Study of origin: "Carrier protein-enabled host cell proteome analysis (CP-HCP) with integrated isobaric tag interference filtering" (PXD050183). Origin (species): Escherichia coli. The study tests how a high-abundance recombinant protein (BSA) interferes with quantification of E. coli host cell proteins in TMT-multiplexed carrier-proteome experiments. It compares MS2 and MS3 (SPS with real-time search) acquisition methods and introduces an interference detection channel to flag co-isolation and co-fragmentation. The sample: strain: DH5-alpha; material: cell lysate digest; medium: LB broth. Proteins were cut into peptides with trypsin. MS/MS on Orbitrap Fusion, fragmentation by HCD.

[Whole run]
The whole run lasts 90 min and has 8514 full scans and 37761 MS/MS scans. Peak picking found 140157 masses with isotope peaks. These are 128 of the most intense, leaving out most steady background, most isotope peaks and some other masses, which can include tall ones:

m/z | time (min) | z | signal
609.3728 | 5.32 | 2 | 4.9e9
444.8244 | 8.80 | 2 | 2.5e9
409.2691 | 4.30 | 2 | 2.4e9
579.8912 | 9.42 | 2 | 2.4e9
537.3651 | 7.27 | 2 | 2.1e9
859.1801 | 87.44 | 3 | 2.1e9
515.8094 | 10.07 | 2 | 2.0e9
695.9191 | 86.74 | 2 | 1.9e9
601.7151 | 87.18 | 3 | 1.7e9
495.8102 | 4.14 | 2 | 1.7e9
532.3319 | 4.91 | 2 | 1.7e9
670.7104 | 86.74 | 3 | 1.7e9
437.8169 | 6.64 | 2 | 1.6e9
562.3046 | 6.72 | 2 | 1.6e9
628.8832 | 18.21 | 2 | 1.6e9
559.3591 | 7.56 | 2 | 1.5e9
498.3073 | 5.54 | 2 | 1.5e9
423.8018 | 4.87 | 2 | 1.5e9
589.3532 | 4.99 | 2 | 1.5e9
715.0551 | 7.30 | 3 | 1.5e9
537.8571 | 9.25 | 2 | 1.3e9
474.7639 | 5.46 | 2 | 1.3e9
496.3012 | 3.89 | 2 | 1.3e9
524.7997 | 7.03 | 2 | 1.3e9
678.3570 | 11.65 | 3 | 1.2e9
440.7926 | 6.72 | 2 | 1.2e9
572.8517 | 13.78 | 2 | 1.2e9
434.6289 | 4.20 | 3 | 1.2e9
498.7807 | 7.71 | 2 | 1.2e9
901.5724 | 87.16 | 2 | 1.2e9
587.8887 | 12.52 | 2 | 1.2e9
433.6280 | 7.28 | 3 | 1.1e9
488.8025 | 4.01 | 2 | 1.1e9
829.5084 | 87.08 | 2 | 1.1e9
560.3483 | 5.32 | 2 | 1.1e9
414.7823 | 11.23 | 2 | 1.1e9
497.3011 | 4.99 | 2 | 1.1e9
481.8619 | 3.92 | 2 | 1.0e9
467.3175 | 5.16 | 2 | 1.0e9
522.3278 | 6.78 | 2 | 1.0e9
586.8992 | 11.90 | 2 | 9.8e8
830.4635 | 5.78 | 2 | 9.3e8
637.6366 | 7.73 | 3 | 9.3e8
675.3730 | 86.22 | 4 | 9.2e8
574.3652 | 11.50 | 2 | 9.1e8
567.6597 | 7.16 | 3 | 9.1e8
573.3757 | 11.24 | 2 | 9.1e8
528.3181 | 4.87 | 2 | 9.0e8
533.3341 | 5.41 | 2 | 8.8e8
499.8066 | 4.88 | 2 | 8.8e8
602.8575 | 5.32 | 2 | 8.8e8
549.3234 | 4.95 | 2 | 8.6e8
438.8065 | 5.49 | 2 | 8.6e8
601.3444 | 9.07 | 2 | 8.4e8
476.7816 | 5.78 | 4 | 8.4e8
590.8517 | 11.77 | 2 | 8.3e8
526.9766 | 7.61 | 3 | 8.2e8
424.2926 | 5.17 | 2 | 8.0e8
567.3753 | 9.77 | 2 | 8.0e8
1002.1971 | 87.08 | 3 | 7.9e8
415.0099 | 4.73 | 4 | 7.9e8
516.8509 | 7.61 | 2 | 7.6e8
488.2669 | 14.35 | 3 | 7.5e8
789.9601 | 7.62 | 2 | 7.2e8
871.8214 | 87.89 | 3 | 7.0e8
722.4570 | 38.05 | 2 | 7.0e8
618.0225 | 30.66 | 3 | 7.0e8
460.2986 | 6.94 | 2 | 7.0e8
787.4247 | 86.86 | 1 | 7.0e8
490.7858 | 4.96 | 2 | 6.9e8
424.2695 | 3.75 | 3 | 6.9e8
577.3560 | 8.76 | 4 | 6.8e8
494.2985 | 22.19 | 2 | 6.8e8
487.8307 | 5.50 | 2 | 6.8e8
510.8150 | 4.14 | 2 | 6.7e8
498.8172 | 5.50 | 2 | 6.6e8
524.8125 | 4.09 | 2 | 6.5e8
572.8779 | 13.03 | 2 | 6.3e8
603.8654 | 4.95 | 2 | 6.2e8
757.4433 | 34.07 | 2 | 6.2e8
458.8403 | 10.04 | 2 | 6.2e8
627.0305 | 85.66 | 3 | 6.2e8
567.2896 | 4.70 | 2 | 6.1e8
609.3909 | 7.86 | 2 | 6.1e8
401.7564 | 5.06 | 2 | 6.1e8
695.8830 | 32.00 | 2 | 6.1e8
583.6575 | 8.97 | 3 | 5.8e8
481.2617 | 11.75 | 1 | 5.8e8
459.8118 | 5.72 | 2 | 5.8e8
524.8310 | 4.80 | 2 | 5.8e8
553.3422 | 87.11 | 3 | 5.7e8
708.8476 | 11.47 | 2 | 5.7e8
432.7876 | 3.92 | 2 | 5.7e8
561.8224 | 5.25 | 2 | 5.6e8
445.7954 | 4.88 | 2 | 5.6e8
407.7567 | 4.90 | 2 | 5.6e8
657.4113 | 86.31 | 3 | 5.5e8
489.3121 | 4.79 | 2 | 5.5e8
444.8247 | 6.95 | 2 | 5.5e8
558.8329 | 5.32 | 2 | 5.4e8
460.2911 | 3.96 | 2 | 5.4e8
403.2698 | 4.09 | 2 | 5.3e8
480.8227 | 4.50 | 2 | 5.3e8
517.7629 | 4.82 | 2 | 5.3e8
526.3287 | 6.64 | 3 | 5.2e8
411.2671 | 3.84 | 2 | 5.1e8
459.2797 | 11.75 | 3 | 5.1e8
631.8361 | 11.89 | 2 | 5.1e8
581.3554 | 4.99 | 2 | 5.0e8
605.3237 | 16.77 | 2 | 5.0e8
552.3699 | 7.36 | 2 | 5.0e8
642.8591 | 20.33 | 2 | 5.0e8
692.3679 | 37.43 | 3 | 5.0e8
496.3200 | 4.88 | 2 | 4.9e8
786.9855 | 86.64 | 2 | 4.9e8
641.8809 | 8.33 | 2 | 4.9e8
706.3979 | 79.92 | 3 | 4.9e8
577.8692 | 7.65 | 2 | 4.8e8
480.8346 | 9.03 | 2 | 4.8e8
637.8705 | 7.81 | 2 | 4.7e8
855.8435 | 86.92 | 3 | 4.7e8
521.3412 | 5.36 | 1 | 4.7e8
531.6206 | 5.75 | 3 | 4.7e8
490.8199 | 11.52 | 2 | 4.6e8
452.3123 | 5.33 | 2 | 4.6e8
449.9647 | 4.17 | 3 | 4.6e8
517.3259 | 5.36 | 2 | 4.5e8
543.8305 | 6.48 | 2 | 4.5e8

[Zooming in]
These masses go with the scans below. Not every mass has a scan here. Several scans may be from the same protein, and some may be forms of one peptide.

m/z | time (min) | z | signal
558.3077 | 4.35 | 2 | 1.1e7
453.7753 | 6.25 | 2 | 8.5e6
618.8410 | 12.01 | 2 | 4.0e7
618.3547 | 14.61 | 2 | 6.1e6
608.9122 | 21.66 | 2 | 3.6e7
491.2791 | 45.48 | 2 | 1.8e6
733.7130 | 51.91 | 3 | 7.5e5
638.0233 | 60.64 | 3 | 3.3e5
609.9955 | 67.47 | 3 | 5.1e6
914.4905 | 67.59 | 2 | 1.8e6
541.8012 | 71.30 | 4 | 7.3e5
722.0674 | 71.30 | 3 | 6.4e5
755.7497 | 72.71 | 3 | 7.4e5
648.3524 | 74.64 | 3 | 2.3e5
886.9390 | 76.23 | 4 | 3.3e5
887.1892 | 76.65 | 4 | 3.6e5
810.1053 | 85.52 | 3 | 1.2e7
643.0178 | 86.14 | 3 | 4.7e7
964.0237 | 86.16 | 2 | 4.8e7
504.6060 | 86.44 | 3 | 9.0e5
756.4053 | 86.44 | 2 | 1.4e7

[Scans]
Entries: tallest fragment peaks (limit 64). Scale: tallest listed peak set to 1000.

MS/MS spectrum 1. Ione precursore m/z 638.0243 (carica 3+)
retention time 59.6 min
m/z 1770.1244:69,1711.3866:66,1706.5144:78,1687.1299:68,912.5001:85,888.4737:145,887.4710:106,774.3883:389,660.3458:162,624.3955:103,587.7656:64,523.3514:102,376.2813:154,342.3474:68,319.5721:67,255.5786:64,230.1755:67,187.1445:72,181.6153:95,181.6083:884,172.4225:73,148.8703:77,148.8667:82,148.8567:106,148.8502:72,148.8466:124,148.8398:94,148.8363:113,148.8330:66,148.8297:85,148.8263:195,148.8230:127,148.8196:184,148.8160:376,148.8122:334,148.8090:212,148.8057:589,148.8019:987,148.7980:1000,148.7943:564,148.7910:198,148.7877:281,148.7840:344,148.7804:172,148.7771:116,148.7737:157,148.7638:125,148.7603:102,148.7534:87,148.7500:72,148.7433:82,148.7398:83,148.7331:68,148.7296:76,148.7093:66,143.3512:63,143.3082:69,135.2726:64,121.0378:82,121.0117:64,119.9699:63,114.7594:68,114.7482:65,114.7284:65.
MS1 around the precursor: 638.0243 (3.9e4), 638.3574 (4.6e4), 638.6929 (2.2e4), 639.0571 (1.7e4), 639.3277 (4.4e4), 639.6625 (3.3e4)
Fragment matches:
| m/z | ion |
|---|---|
| 376.2813 | y1 |
| 523.3514 | y2 |
| 624.3955 | y3 |
| 912.5001 | y6 |
| 660.3458 | b4 |
| 774.3883 | b5 |
| 887.4710 | b6 |
Candidates:
- [TMT6plex]-VDTDNILNSSTFK[TMT6plex]: fairly high, 90%

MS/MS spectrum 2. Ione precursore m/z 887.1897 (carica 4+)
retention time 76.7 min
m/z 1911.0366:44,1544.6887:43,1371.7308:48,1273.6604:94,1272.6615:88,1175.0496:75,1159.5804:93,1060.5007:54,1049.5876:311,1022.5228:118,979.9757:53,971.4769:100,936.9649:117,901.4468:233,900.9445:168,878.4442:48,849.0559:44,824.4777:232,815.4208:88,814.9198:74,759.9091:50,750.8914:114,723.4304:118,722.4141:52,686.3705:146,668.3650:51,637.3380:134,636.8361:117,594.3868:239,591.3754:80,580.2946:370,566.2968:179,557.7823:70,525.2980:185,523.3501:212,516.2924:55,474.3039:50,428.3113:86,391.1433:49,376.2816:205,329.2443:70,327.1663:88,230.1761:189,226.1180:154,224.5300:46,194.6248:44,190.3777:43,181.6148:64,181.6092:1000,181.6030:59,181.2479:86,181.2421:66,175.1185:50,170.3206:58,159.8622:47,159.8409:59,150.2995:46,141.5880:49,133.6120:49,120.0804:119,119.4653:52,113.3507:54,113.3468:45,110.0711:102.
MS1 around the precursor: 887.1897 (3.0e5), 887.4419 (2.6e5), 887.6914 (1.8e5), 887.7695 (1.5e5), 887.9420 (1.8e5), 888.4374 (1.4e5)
Fragment matches:
| m/z | ion |
|---|---|
| 376.2816 | y1 |
| 523.3501 | y2 |
| 594.3868 | y3 |
| 723.4304 | y4 |
| 824.4777 | y5 |
| 1049.5876 | y7 |
| 525.2980 | y7^2 |
| 329.2443 | b1 |
| 428.3113 | b2 |
| 591.3754 | b3 |
| 722.4141 | b4 |
| 1022.5228 | b7 |
| 1159.5804 | b8 |
| 580.2946 | b8^2 |
| 1272.6615 | b9 |
| 636.8361 | b9^2 |
| 1371.7308 | b10 |
| 686.3705 | b10^2 |
| 750.8914 | b11^2 |
| 814.9198 | b12^2 |
| 900.9445 | b14^2 |
| 979.9757 | b16^2 |
| 516.2924 | y7-H2O^2 |
| 971.4769 | b16-NH3^2 |
| 1175.0496 | b19-H2O^2 |
| 226.1180 | PQ internal |
| 327.1663 | PQT internal |
| 110.0711 | imm H |
| 120.0804 | imm F |
| 637.3380 | b9^2 M+1 |
| 815.4208 | b12^2 M+1 |
| 901.4468 | b14^2 M+1 |
| 1273.6604 | b9 M+1 |
Candidates:
- [TMT6plex]-VVYMENGHIVEQGDASC[Carbamidomethyl]FTEPQTEAFK[TMT6plex] picked at isotope +1: high, 98%

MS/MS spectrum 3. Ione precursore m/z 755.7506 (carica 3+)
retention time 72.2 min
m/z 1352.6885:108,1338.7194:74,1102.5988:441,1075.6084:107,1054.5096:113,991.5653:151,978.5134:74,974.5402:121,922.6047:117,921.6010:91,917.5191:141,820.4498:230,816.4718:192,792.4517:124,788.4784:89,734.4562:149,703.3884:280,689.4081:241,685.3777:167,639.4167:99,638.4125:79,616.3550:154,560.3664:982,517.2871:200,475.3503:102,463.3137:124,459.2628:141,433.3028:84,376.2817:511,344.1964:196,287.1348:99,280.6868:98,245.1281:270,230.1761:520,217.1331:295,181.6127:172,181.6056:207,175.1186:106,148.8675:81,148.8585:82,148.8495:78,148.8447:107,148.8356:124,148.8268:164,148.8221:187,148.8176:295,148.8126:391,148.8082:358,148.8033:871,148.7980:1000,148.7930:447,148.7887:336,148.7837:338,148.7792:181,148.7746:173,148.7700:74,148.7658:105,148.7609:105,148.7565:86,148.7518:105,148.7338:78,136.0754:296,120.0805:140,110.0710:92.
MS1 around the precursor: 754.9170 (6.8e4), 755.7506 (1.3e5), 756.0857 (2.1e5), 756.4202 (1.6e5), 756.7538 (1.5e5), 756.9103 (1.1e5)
Fragment matches:
| m/z | ion |
|---|---|
| 376.2817 | y1 |
| 463.3137 | y2 |
| 560.3664 | y3 |
| 280.6868 | y3^2 |
| 689.4081 | y4 |
| 820.4498 | y5 |
| 517.2871 | b3 |
| 616.3550 | b4 |
| 703.3884 | b5 |
| 816.4718 | b6 |
| 917.5191 | b7 |
| 974.5402 | b8 |
| 1102.5988 | b9 |
| 685.3777 | b5-H2O |
| 788.4784 | a6 |
| 287.1348 | TGQ internal |
| 344.1964 | PFV internal |
| 120.0805 | imm F |
Candidates:
- [TMT6plex]-TGEVSLTGQPFVMEPSK[TMT6plex]: high, 99%

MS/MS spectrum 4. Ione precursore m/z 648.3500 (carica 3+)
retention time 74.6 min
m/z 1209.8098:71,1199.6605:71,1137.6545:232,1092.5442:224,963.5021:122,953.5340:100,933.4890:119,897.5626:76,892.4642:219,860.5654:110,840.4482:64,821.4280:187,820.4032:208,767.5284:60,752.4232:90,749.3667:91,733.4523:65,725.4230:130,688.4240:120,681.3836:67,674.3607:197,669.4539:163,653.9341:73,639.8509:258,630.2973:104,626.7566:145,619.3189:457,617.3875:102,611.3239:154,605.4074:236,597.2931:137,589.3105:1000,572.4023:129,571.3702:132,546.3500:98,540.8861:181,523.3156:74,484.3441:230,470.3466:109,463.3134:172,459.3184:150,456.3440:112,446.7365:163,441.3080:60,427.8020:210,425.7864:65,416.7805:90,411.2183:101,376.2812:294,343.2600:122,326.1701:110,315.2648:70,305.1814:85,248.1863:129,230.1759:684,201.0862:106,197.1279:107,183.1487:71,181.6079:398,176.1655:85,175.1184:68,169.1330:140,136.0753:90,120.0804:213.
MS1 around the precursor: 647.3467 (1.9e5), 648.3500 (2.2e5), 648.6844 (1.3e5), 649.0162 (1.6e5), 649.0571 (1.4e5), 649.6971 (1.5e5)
Fragment matches:
| m/z | ion |
|---|---|
| 376.2812 | y1 |
| 463.3134 | y2 |
| 681.3836 | y4 |
| 752.4232 | y5 |
| 674.3607 | b4 |
| 821.4280 | b5 |
| 892.4642 | b6 |
| 963.5021 | b7 |
| 1092.5442 | b8 |
| 546.3500 | y3-CH4SO |
| 617.3875 | y4-CH4SO |
| 688.4240 | y5-CH4SO |
| 120.0804 | imm F |
Candidates:
- [TMT6plex]-VETDFAAEVAAM[Oxidation]SK[TMT6plex]: high, 99%

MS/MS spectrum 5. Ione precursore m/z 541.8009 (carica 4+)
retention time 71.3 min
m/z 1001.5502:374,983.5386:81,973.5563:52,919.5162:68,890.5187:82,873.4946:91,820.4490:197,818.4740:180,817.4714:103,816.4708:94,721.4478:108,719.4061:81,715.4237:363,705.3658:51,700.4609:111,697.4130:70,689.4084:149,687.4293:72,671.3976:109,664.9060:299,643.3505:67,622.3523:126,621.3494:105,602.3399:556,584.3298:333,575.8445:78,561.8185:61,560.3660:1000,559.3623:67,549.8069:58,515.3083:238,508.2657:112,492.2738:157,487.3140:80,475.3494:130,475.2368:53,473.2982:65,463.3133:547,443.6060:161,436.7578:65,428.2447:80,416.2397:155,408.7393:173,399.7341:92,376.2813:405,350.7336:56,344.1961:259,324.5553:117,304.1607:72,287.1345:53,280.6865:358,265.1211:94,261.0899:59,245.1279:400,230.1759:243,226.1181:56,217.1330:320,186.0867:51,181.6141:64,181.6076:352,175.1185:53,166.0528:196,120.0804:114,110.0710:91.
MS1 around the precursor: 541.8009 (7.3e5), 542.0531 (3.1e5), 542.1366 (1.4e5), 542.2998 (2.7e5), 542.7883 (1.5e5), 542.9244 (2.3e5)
Relative to scan 3, this peptide measures about 101.06 Da lighter. Shared peaks include that scan's y1, y2, y3, y3^2, y4 and y5. Shifted by that mass: that scan's b3 to 416.2397 (b2 here), b4 to 515.3083 (b3 here), b5 to 602.3399 (b4 here), b6 to 715.4237 (b5 here), b7 to 816.4708 (b6 here).
Fragment matches:
| m/z | ion |
|---|---|
| 376.2813 | y1 |
| 463.3133 | y2 |
| 560.3660 | y3 |
| 280.6865 | y3^2 |
| 689.4084 | y4 |
| 820.4490 | y5 |
| 919.5162 | y6 |
| 416.2397 | b2 |
| 515.3083 | b3 |
| 602.3399 | b4 |
| 715.4237 | b5 |
| 816.4708 | b6 |
| 873.4946 | b7 |
| 1001.5502 | b8 |
| 671.3976 | y4-H2O |
| 584.3298 | b4-H2O |
| 697.4130 | b5-H2O |
| 983.5386 | b8-H2O |
| 487.3140 | a3 |
| 687.4293 | a5 |
| 973.5563 | a8 |
| 226.1181 | QP internal |
| 261.0899 | ME internal |
| 120.0804 | imm F |
Candidates:
- [TMT6plex]-GEVSLTGQPFVMEPSK[TMT6plex]: high, 99%

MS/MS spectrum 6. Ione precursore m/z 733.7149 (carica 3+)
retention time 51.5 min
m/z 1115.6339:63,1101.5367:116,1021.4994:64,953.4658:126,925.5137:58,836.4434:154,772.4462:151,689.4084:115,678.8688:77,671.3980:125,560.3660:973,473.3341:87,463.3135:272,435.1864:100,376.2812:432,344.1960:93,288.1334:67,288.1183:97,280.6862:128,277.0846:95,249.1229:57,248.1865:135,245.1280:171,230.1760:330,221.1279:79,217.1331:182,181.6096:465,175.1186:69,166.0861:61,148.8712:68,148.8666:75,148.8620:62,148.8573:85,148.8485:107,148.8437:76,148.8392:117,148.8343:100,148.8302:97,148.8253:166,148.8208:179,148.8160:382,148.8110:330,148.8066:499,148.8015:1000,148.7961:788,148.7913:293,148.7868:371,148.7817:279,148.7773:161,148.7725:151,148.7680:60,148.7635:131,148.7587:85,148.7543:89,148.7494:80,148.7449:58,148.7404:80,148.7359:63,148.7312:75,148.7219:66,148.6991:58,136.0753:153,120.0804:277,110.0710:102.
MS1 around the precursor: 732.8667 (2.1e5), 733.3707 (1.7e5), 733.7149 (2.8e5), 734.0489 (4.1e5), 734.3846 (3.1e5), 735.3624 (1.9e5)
Against scan 5, this peptide measures about 34.95 Da heavier. The peaks in common include that scan's y1, y2, y3, y3^2 and y4.
Fragment matches:
| m/z | ion |
|---|---|
| 376.2812 | y1 |
| 463.3135 | y2 |
| 560.3660 | y3 |
| 280.6862 | y3^2 |
| 689.4084 | y4 |
| 836.4434 | y5 |
| 249.1229 | b2 |
| 435.1864 | b4 |
| 671.3980 | y4-H2O |
| 772.4462 | y5-CH4SO |
| 1115.6339 | y8-CH4SO |
| 288.1334 | b3-H2O |
| 221.1279 | a2 |
| 120.0804 | imm F |
Candidates:
- FTGEVSLTGQPFVM[Oxidation]EPSK[TMT6plex]: fairly high, 90%

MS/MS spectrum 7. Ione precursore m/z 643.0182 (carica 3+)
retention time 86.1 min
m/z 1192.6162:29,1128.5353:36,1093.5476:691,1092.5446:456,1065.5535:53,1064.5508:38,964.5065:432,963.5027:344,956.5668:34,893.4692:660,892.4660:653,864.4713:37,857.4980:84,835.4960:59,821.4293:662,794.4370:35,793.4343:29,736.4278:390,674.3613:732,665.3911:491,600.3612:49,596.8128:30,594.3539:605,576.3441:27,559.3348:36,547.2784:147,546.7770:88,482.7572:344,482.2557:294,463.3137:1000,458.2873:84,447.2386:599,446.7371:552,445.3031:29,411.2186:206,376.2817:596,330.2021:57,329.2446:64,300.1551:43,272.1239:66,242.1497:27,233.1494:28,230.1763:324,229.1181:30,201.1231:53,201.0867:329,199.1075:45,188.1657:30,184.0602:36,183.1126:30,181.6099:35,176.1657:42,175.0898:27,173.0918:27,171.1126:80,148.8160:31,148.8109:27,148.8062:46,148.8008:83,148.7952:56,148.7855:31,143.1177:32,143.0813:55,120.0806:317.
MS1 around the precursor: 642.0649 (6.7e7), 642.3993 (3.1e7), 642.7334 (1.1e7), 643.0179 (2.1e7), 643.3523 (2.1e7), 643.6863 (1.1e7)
Relative to scan 4, the neutral mass is about 16.00 Da lighter. Shared peaks include that scan's b4, b5, b6, b7, b8, y1 and y2. Shifted by that mass: scan 4's y4 to 665.3911, y5 to 736.4278.
Fragment matches:
| m/z | ion |
|---|---|
| 376.2817 | y1 |
| 463.3137 | y2 |
| 594.3539 | y3 |
| 665.3911 | y4 |
| 736.4278 | y5 |
| 835.4960 | y6 |
| 329.2446 | b1 |
| 458.2873 | b2 |
| 559.3348 | b3 |
| 674.3613 | b4 |
| 821.4293 | b5 |
| 892.4660 | b6 |
| 963.5027 | b7 |
| 1092.5446 | b8 |
| 445.3031 | y2-H2O |
| 576.3441 | y3-H2O |
| 793.4343 | a5 |
| 864.4713 | a6 |
| 1064.5508 | a8 |
| 143.0813 | AA internal |
| 143.1177 | VA-CO internal |
| 171.1126 | VA internal |
| 173.0918 | AE-CO internal |
| 201.0867 | AE internal |
| 201.1231 | EV-CO internal |
| 229.1181 | EV internal |
| 242.1497 | VAA internal |
| 272.1239 | AAE internal |
| 300.1551 | AEV internal |
| 120.0806 | imm F |
| 893.4692 | b6 M+1 |
Candidates:
- [TMT6plex]-VETDFAAEVAAMSK[TMT6plex]: high, 99%

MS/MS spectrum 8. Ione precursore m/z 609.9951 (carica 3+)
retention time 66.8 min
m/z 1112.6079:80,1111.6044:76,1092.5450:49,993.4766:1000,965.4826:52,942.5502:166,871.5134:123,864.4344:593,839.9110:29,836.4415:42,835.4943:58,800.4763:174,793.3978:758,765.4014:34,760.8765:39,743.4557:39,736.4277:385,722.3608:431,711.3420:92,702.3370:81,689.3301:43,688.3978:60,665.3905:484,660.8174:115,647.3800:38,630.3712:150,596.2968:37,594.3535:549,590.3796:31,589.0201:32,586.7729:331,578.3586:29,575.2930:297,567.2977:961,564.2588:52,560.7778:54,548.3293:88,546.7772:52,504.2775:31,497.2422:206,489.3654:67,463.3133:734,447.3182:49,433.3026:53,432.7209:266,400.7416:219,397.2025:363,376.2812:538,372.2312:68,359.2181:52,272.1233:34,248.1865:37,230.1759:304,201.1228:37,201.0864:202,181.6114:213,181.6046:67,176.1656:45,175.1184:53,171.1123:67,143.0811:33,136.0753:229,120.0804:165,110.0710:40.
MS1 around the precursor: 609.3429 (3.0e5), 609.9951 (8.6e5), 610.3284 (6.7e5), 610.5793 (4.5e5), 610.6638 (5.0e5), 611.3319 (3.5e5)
Compared with scan 7, the neutral mass is about 99.07 Da lighter. Recurring here: scan 7's y1, y2, y3, y4, y5 and y6. Shifted by that mass: scan 7's b2 to 359.2181 (b1 here), b4 to 575.2930 (b3 here), b5 to 722.3608 (b4 here), b6 to 793.3978 (b5 here), b7 to 864.4344 (b6 here).
Fragment matches:
| m/z | ion |
|---|---|
| 376.2812 | y1 |
| 463.3133 | y2 |
| 594.3535 | y3 |
| 665.3905 | y4 |
| 736.4277 | y5 |
| 835.4943 | y6 |
| 359.2181 | b1 |
| 575.2930 | b3 |
| 722.3608 | b4 |
| 793.3978 | b5 |
| 864.4344 | b6 |
| 993.4766 | b7 |
| 1092.5450 | b8 |
| 647.3800 | y4-H2O |
| 765.4014 | a5 |
| 836.4415 | a6 |
| 965.4826 | a7 |
| 143.0811 | AA internal |
| 171.1123 | VA internal |
| 201.0864 | AE internal |
| 120.0804 | imm F |
Candidates:
- [TMT6plex]-ETDFAAEVAAMSK[TMT6plex]: high, 99%

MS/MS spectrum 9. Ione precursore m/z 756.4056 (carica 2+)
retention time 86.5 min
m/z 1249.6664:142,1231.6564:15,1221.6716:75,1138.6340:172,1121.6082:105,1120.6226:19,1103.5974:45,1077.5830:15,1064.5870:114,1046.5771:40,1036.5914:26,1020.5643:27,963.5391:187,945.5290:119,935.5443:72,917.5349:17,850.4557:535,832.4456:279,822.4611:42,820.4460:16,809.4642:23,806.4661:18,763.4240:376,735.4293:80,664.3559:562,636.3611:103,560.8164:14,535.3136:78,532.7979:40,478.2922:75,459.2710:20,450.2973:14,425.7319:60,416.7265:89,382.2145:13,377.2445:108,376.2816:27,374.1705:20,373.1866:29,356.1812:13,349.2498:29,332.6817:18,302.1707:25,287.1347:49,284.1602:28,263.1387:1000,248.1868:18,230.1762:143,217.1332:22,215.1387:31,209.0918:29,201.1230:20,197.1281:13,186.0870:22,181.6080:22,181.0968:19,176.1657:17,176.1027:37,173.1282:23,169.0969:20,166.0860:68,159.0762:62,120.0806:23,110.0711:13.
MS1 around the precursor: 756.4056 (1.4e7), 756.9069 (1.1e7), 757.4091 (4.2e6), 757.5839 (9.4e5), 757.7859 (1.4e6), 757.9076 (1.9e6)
Fragment matches:
| m/z | ion |
|---|---|
| 166.0860 | y1 |
| 263.1387 | y2 |
| 377.2445 | b1 |
| 478.2922 | b2 |
| 535.3136 | b3 |
| 664.3559 | b4 |
| 763.4240 | b5 |
| 850.4557 | b6 |
| 963.5391 | b7 |
| 1064.5870 | b8 |
| 1121.6082 | b9 |
| 1249.6664 | b10 |
| 373.1866 | y3-H2O |
| 374.1705 | y3-NH3 |
| 832.4456 | b6-H2O |
| 945.5290 | b7-H2O |
| 1046.5771 | b8-H2O |
| 1103.5974 | b9-H2O |
| 1231.6564 | b10-H2O |
| 349.2498 | a1 |
| 450.2973 | a2 |
| 636.3611 | a4 |
| 735.4293 | a5 |
| 822.4611 | a6 |
| 935.5443 | a7 |
| 1036.5914 | a8 |
| 1221.6716 | a10 |
| 159.0762 | TG internal |
| 173.1282 | SL-CO internal |
| 186.0870 | GQ internal |
| 197.1281 | LT-H2O internal |
| 201.1230 | SL internal |
| 215.1387 | LT internal |
| 284.1602 | SLT-H2O internal |
| 287.1347 | TGQ internal |
| 302.1707 | SLT internal |
| 120.0806 | imm F |
Candidates:
- [TMT6plex]-FTGEVSLTGQPF: high, 99%

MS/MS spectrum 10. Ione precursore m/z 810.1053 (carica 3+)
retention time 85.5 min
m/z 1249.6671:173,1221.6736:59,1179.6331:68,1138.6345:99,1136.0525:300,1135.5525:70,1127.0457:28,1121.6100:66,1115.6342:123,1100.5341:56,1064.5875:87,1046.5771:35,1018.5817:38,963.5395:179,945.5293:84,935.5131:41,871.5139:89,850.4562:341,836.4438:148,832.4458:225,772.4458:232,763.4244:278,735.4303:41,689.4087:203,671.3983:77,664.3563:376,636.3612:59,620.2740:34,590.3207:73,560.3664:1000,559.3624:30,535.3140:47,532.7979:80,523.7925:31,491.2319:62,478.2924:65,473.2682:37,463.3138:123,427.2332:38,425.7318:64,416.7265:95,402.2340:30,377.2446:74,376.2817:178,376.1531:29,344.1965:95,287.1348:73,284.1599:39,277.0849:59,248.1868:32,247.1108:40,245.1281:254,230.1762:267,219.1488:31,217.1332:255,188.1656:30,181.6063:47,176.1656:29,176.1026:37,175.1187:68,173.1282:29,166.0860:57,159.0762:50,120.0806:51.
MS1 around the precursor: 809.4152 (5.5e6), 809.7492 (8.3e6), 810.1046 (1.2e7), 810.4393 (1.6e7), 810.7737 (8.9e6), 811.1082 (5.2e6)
Against scan 6, the neutral mass is about 229.17 Da heavier. Shared peaks include that scan's y1, y2, y3, y4 and y5. Shifted by that mass: that scan's b2 to 478.2924, b4 to 664.3563.
Fragment matches:
| m/z | ion |
|---|---|
| 376.2817 | y1 |
| 463.3138 | y2 |
| 560.3664 | y3 |
| 689.4087 | y4 |
| 836.4438 | y5 |
| 935.5131 | y6 |
| 1179.6331 | y8 |
| 590.3207 | y8^2 |
| 377.2446 | b1 |
| 478.2924 | b2 |
| 535.3140 | b3 |
| 664.3563 | b4 |
| 763.4244 | b5 |
| 850.4562 | b6 |
| 963.5395 | b7 |
| 1064.5875 | b8 |
| 1121.6100 | b9 |
| 1249.6671 | b10 |
| 671.3983 | y4-H2O |
| 772.4458 | y5-CH4SO |
| 871.5139 | y6-CH4SO |
| 1018.5817 | y7-CH4SO |
| 532.7979 | y7-H2O^2 |
| 1115.6342 | y8-CH4SO |
| 832.4458 | b6-H2O |
| 945.5293 | b7-H2O |
| 1046.5771 | b8-H2O |
| 636.3612 | a4 |
| 735.4303 | a5 |
| 1221.6736 | a10 |
| 159.0762 | TG internal |
| 217.1332 | PF-CO internal |
| 245.1281 | PF internal |
| 247.1108 | VM[Oxidation] internal |
| 277.0849 | M[Oxidation]E internal |
| 287.1348 | TGQ internal |
| 344.1965 | PFV internal |
| 376.1531 | VM[Oxidation]E internal |
| 491.2319 | PFVM[Oxidation] internal |
| 120.0806 | imm F |
Candidates:
- [TMT6plex]-FTGEVSLTGQPFVM[Oxidation]EPSK[TMT6plex]: high, 99%

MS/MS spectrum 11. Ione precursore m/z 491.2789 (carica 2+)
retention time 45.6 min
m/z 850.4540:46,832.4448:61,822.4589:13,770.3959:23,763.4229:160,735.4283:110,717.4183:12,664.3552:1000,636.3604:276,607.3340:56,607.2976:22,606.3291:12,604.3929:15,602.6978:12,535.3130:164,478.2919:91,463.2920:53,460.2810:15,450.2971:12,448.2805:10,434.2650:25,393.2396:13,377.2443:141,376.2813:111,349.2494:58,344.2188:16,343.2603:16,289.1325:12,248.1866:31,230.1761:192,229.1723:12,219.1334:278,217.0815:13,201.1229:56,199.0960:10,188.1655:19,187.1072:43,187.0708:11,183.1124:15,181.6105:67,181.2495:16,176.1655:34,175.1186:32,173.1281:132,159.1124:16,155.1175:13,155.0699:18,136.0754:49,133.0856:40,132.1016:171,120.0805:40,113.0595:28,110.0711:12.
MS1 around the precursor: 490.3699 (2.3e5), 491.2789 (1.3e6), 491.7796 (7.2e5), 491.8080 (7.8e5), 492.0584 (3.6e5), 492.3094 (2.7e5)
Against scan 9, this peptide measures about 530.25 Da lighter. Recurring here: scan 9's b1, b2, b3, b4, b5 and b6.
Fragment matches:
| m/z | ion |
|---|---|
| 132.1016 | y1 |
| 219.1334 | y2 |
| 377.2443 | b1 |
| 478.2919 | b2 |
| 535.3130 | b3 |
| 664.3552 | b4 |
| 763.4229 | b5 |
| 850.4540 | b6 |
| 201.1229 | y2-H2O |
| 460.2810 | b2-H2O |
| 832.4448 | b6-H2O |
| 349.2494 | a1 |
| 450.2971 | a2 |
| 636.3604 | a4 |
| 735.4283 | a5 |
| 822.4589 | a6 |
| 159.1124 | VS-CO internal |
| 187.0708 | GE internal |
| 187.1072 | VS internal |
| 120.0805 | imm F |
Candidates:
- [TMT6plex]-FTGEVSL: high, 98%

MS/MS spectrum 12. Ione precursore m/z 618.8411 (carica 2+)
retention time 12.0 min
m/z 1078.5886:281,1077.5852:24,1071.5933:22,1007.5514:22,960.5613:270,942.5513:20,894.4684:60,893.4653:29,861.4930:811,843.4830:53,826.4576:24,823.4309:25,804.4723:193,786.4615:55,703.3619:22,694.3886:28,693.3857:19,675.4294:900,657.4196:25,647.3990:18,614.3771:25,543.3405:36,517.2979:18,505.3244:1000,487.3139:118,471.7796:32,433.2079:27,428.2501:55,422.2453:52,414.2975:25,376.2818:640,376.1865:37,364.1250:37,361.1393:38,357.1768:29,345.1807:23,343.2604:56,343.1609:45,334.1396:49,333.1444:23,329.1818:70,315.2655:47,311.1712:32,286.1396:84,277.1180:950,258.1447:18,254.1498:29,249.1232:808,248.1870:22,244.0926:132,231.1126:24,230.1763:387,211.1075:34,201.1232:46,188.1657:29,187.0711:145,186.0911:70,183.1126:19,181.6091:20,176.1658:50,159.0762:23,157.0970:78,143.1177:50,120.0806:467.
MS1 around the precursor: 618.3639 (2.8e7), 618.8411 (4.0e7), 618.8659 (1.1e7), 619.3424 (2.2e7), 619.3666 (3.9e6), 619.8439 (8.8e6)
Fragment matches:
| m/z | ion |
|---|---|
| 376.2818 | y1 |
| 505.3244 | y2 |
| 675.4294 | y4 |
| 804.4723 | y5 |
| 861.4930 | y6 |
| 960.5613 | y7 |
| 277.1180 | b2 |
| 376.1865 | b3 |
| 433.2079 | b4 |
| 487.3139 | y2-H2O |
| 657.4196 | y4-H2O |
| 786.4615 | y5-H2O |
| 843.4830 | y6-H2O |
| 422.2453 | y6-H2O^2 |
| 942.5513 | y7-H2O |
| 471.7796 | y7-H2O^2 |
| 1071.5933 | y8-H2O |
| 249.1232 | a2 |
| 157.0970 | VG internal |
| 159.0762 | GE-CO internal |
| 187.0711 | GE internal |
| 244.0926 | GEG internal |
| 286.1396 | EVG internal |
| 343.1609 | VGEG internal |
| 357.1768 | GEGI internal |
| 120.0806 | imm F |
Candidates:
- FEVGEGIEK[TMT6plex]: high, 99%

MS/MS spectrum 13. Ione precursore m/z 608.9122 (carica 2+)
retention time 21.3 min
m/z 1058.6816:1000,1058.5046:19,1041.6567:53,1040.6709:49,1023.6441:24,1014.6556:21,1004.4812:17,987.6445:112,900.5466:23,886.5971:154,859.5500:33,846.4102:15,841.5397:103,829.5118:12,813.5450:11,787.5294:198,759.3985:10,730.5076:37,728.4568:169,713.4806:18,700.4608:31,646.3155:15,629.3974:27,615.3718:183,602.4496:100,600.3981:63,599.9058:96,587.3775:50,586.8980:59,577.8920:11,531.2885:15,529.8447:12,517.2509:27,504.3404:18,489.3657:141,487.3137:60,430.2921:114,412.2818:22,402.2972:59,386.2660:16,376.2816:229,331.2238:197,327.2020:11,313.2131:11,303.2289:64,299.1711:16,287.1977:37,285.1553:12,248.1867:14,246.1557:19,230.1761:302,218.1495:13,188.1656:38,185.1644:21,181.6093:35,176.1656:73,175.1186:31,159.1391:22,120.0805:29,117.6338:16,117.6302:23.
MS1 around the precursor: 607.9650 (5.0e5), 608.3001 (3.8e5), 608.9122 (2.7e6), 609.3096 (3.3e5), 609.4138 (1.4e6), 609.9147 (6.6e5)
Fragment matches:
| m/z | ion |
|---|---|
| 376.2816 | y1 |
| 489.3657 | y2 |
| 602.4496 | y3 |
| 730.5076 | y4 |
| 787.5294 | y5 |
| 886.5971 | y6 |
| 331.2238 | b1 |
| 430.2921 | b2 |
| 487.3137 | b3 |
| 615.3718 | b4 |
| 728.4568 | b5 |
| 841.5397 | b6 |
| 713.4806 | y4-NH3 |
| 412.2818 | b2-H2O |
| 303.2289 | a1 |
| 402.2972 | a2 |
| 587.3775 | a4 |
| 700.4608 | a5 |
| 813.5450 | a6 |
| 599.9058 | parent-H2O^2 |
| 600.3981 | parent-NH3^2 |
Candidates:
- [TMT6plex]-TVGQLLK[TMT6plex]: medium, 75%
- [TMT6plex]-TVGQLIK[TMT6plex]: very low, 25%

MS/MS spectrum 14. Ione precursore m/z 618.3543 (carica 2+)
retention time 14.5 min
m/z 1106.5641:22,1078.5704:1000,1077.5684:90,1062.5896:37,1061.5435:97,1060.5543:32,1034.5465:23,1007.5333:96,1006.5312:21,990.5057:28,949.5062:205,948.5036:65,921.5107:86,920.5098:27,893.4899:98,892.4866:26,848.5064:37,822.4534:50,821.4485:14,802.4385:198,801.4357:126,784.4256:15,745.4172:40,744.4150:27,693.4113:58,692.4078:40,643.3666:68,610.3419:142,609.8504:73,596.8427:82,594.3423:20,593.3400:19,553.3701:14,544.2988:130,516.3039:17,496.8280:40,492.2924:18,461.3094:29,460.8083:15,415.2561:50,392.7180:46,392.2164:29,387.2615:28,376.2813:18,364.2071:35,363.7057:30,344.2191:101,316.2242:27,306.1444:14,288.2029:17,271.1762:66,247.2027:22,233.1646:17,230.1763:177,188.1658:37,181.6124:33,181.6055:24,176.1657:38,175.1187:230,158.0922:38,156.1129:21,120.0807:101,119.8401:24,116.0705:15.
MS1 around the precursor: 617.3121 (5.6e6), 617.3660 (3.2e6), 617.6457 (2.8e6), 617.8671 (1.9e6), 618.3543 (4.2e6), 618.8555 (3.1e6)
Fragment matches:
| m/z | ion |
|---|---|
| 175.1187 | y1 |
| 288.2029 | y2 |
| 492.2924 | y4 |
| 593.3400 | y5 |
| 692.4078 | y6 |
| 821.4485 | y7 |
| 892.4866 | y8 |
| 344.2191 | b1 |
| 415.2561 | b2 |
| 544.2988 | b3 |
| 643.3666 | b4 |
| 744.4150 | b5 |
| 801.4357 | b6 |
| 948.5036 | b7 |
| 158.0922 | y1-NH3 |
| 271.1762 | y2-NH3 |
| 316.2242 | a1 |
| 387.2615 | a2 |
| 516.3039 | a3 |
| 920.5098 | a7 |
| 306.1444 | TGF internal |
| 120.0807 | imm F |
Candidates:
- [TMT6plex]-NAEVTGFIR: high, 99%

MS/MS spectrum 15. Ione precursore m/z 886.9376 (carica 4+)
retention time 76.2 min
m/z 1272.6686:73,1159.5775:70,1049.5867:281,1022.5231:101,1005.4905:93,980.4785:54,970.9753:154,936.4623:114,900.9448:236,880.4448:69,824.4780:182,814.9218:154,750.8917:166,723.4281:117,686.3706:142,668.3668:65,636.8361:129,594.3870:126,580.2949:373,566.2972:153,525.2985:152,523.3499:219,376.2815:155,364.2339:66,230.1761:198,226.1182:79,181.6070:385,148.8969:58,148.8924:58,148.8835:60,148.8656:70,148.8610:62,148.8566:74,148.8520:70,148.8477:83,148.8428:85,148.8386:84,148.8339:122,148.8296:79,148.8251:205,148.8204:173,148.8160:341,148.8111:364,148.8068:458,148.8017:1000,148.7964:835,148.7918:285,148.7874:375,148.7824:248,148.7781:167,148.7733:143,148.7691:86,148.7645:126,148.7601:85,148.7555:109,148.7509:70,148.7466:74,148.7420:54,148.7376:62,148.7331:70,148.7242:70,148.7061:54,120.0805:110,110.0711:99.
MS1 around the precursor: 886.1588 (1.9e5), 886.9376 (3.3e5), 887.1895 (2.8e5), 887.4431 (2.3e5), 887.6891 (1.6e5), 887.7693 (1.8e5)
Fragment matches:
| m/z | ion |
|---|---|
| 376.2815 | y1 |
| 523.3499 | y2 |
| 594.3870 | y3 |
| 723.4281 | y4 |
| 824.4780 | y5 |
| 1049.5867 | y7 |
| 525.2985 | y7^2 |
| 1022.5231 | b7 |
| 1159.5775 | b8 |
| 580.2949 | b8^2 |
| 1272.6686 | b9 |
| 636.8361 | b9^2 |
| 686.3706 | b10^2 |
| 750.8917 | b11^2 |
| 814.9218 | b12^2 |
| 900.9448 | b14^2 |
| 936.4623 | b15^2 |
| 1005.4905 | b7-NH3 |
| 970.9753 | b16-H2O^2 |
| 110.0711 | imm H |
| 120.0805 | imm F |
Candidates:
- [TMT6plex]-VVYMENGHIVEQGDASC[Carbamidomethyl]FTEPQTEAFK[TMT6plex]: high, 99%

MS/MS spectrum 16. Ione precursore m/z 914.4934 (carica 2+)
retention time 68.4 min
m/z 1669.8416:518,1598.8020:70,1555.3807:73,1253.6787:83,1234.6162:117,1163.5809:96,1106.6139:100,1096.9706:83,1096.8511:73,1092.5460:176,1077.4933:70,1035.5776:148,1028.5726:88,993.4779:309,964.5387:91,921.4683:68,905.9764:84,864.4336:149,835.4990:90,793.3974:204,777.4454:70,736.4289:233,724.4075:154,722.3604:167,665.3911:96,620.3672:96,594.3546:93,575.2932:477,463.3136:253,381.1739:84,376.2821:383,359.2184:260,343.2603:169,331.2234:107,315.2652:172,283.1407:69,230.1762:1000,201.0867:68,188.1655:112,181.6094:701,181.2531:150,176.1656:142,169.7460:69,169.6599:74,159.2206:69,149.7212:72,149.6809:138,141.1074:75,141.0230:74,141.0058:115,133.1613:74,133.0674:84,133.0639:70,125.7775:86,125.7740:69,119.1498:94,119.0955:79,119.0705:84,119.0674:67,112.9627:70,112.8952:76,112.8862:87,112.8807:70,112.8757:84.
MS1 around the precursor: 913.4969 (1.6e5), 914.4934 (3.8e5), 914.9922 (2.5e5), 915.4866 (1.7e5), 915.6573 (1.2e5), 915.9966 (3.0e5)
Same neutral mass as scan 8, at another charge, but 2 min later. Recurring here: that scan's b7, b8, y1, y2, y3, y4, y5 and y6.
Fragment matches:
| m/z | ion |
|---|---|
| 376.2821 | y1 |
| 463.3136 | y2 |
| 594.3546 | y3 |
| 665.3911 | y4 |
| 736.4289 | y5 |
| 835.4990 | y6 |
| 964.5387 | y7 |
| 1035.5776 | y8 |
| 1106.6139 | y9 |
| 1253.6787 | y10 |
| 359.2184 | b1 |
| 575.2932 | b3 |
| 722.3604 | b4 |
| 793.3974 | b5 |
| 864.4336 | b6 |
| 993.4779 | b7 |
| 1092.5460 | b8 |
| 1163.5809 | b9 |
| 1234.6162 | b10 |
| 331.2234 | a1 |
| 905.9764 | parent-NH3^2 |
Candidates:
- [TMT6plex]-ETDFAAEVAAMSK[TMT6plex]: high, 99%

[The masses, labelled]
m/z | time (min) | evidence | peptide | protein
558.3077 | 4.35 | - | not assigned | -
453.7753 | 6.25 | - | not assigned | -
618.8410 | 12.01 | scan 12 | FEVGEGIEK[TMT6plex] | tsf
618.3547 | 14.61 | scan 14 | [TMT6plex]-NAEVTGFIR | tsf
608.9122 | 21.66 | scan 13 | [TMT6plex]-TVGQLLK[TMT6plex] (I or L uncertain) | tsf (or a close relative)
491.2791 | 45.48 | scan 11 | [TMT6plex]-FTGEVSL | tsf
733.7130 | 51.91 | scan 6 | FTGEVSLTGQPFVM[Oxidation]EPSK[TMT6plex] | tsf
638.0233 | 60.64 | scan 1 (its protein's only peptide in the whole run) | [TMT6plex]-VDTDNILNSSTFK[TMT6plex] | dcuA (rests on one peptide)
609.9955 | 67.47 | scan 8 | [TMT6plex]-ETDFAAEVAAMSK[TMT6plex] | tsf
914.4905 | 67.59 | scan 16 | [TMT6plex]-ETDFAAEVAAMSK[TMT6plex] | tsf
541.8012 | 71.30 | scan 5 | [TMT6plex]-GEVSLTGQPFVMEPSK[TMT6plex] | tsf
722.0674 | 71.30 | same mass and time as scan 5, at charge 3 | [TMT6plex]-GEVSLTGQPFVMEPSK[TMT6plex] | tsf
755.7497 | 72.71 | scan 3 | [TMT6plex]-TGEVSLTGQPFVMEPSK[TMT6plex] | tsf
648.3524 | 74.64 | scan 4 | [TMT6plex]-VETDFAAEVAAM[Oxidation]SK[TMT6plex] | tsf
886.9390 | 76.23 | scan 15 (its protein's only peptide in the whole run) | [TMT6plex]-VVYMENGHIVEQGDASC[Carbamidomethyl]FTEPQTEAFK[TMT6plex] | artP (rests on one peptide)
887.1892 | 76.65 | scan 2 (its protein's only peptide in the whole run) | [TMT6plex]-VVYMENGHIVEQGDASC[Carbamidomethyl]FTEPQTEAFK[TMT6plex] picked at isotope +1 | artP (rests on one peptide)
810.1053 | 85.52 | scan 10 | [TMT6plex]-FTGEVSLTGQPFVM[Oxidation]EPSK[TMT6plex] | tsf
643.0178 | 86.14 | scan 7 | [TMT6plex]-VETDFAAEVAAMSK[TMT6plex] | tsf
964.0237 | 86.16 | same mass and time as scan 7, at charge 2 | [TMT6plex]-VETDFAAEVAAMSK[TMT6plex] | tsf
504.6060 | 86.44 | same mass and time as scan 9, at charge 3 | [TMT6plex]-FTGEVSLTGQPF | tsf
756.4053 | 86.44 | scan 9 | [TMT6plex]-FTGEVSLTGQPF | tsf

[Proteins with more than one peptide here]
- Scans 3, 4, 5, 6, 7, 8, 9, 10, 11, 12, 13, 14 and 16: 10 peptides of Elongation factor Ts (tsf, P0A6P3). These scans cover residues 223-247 and 250-281 of its 283 residues. 1 of the peptides could also come from a close relative.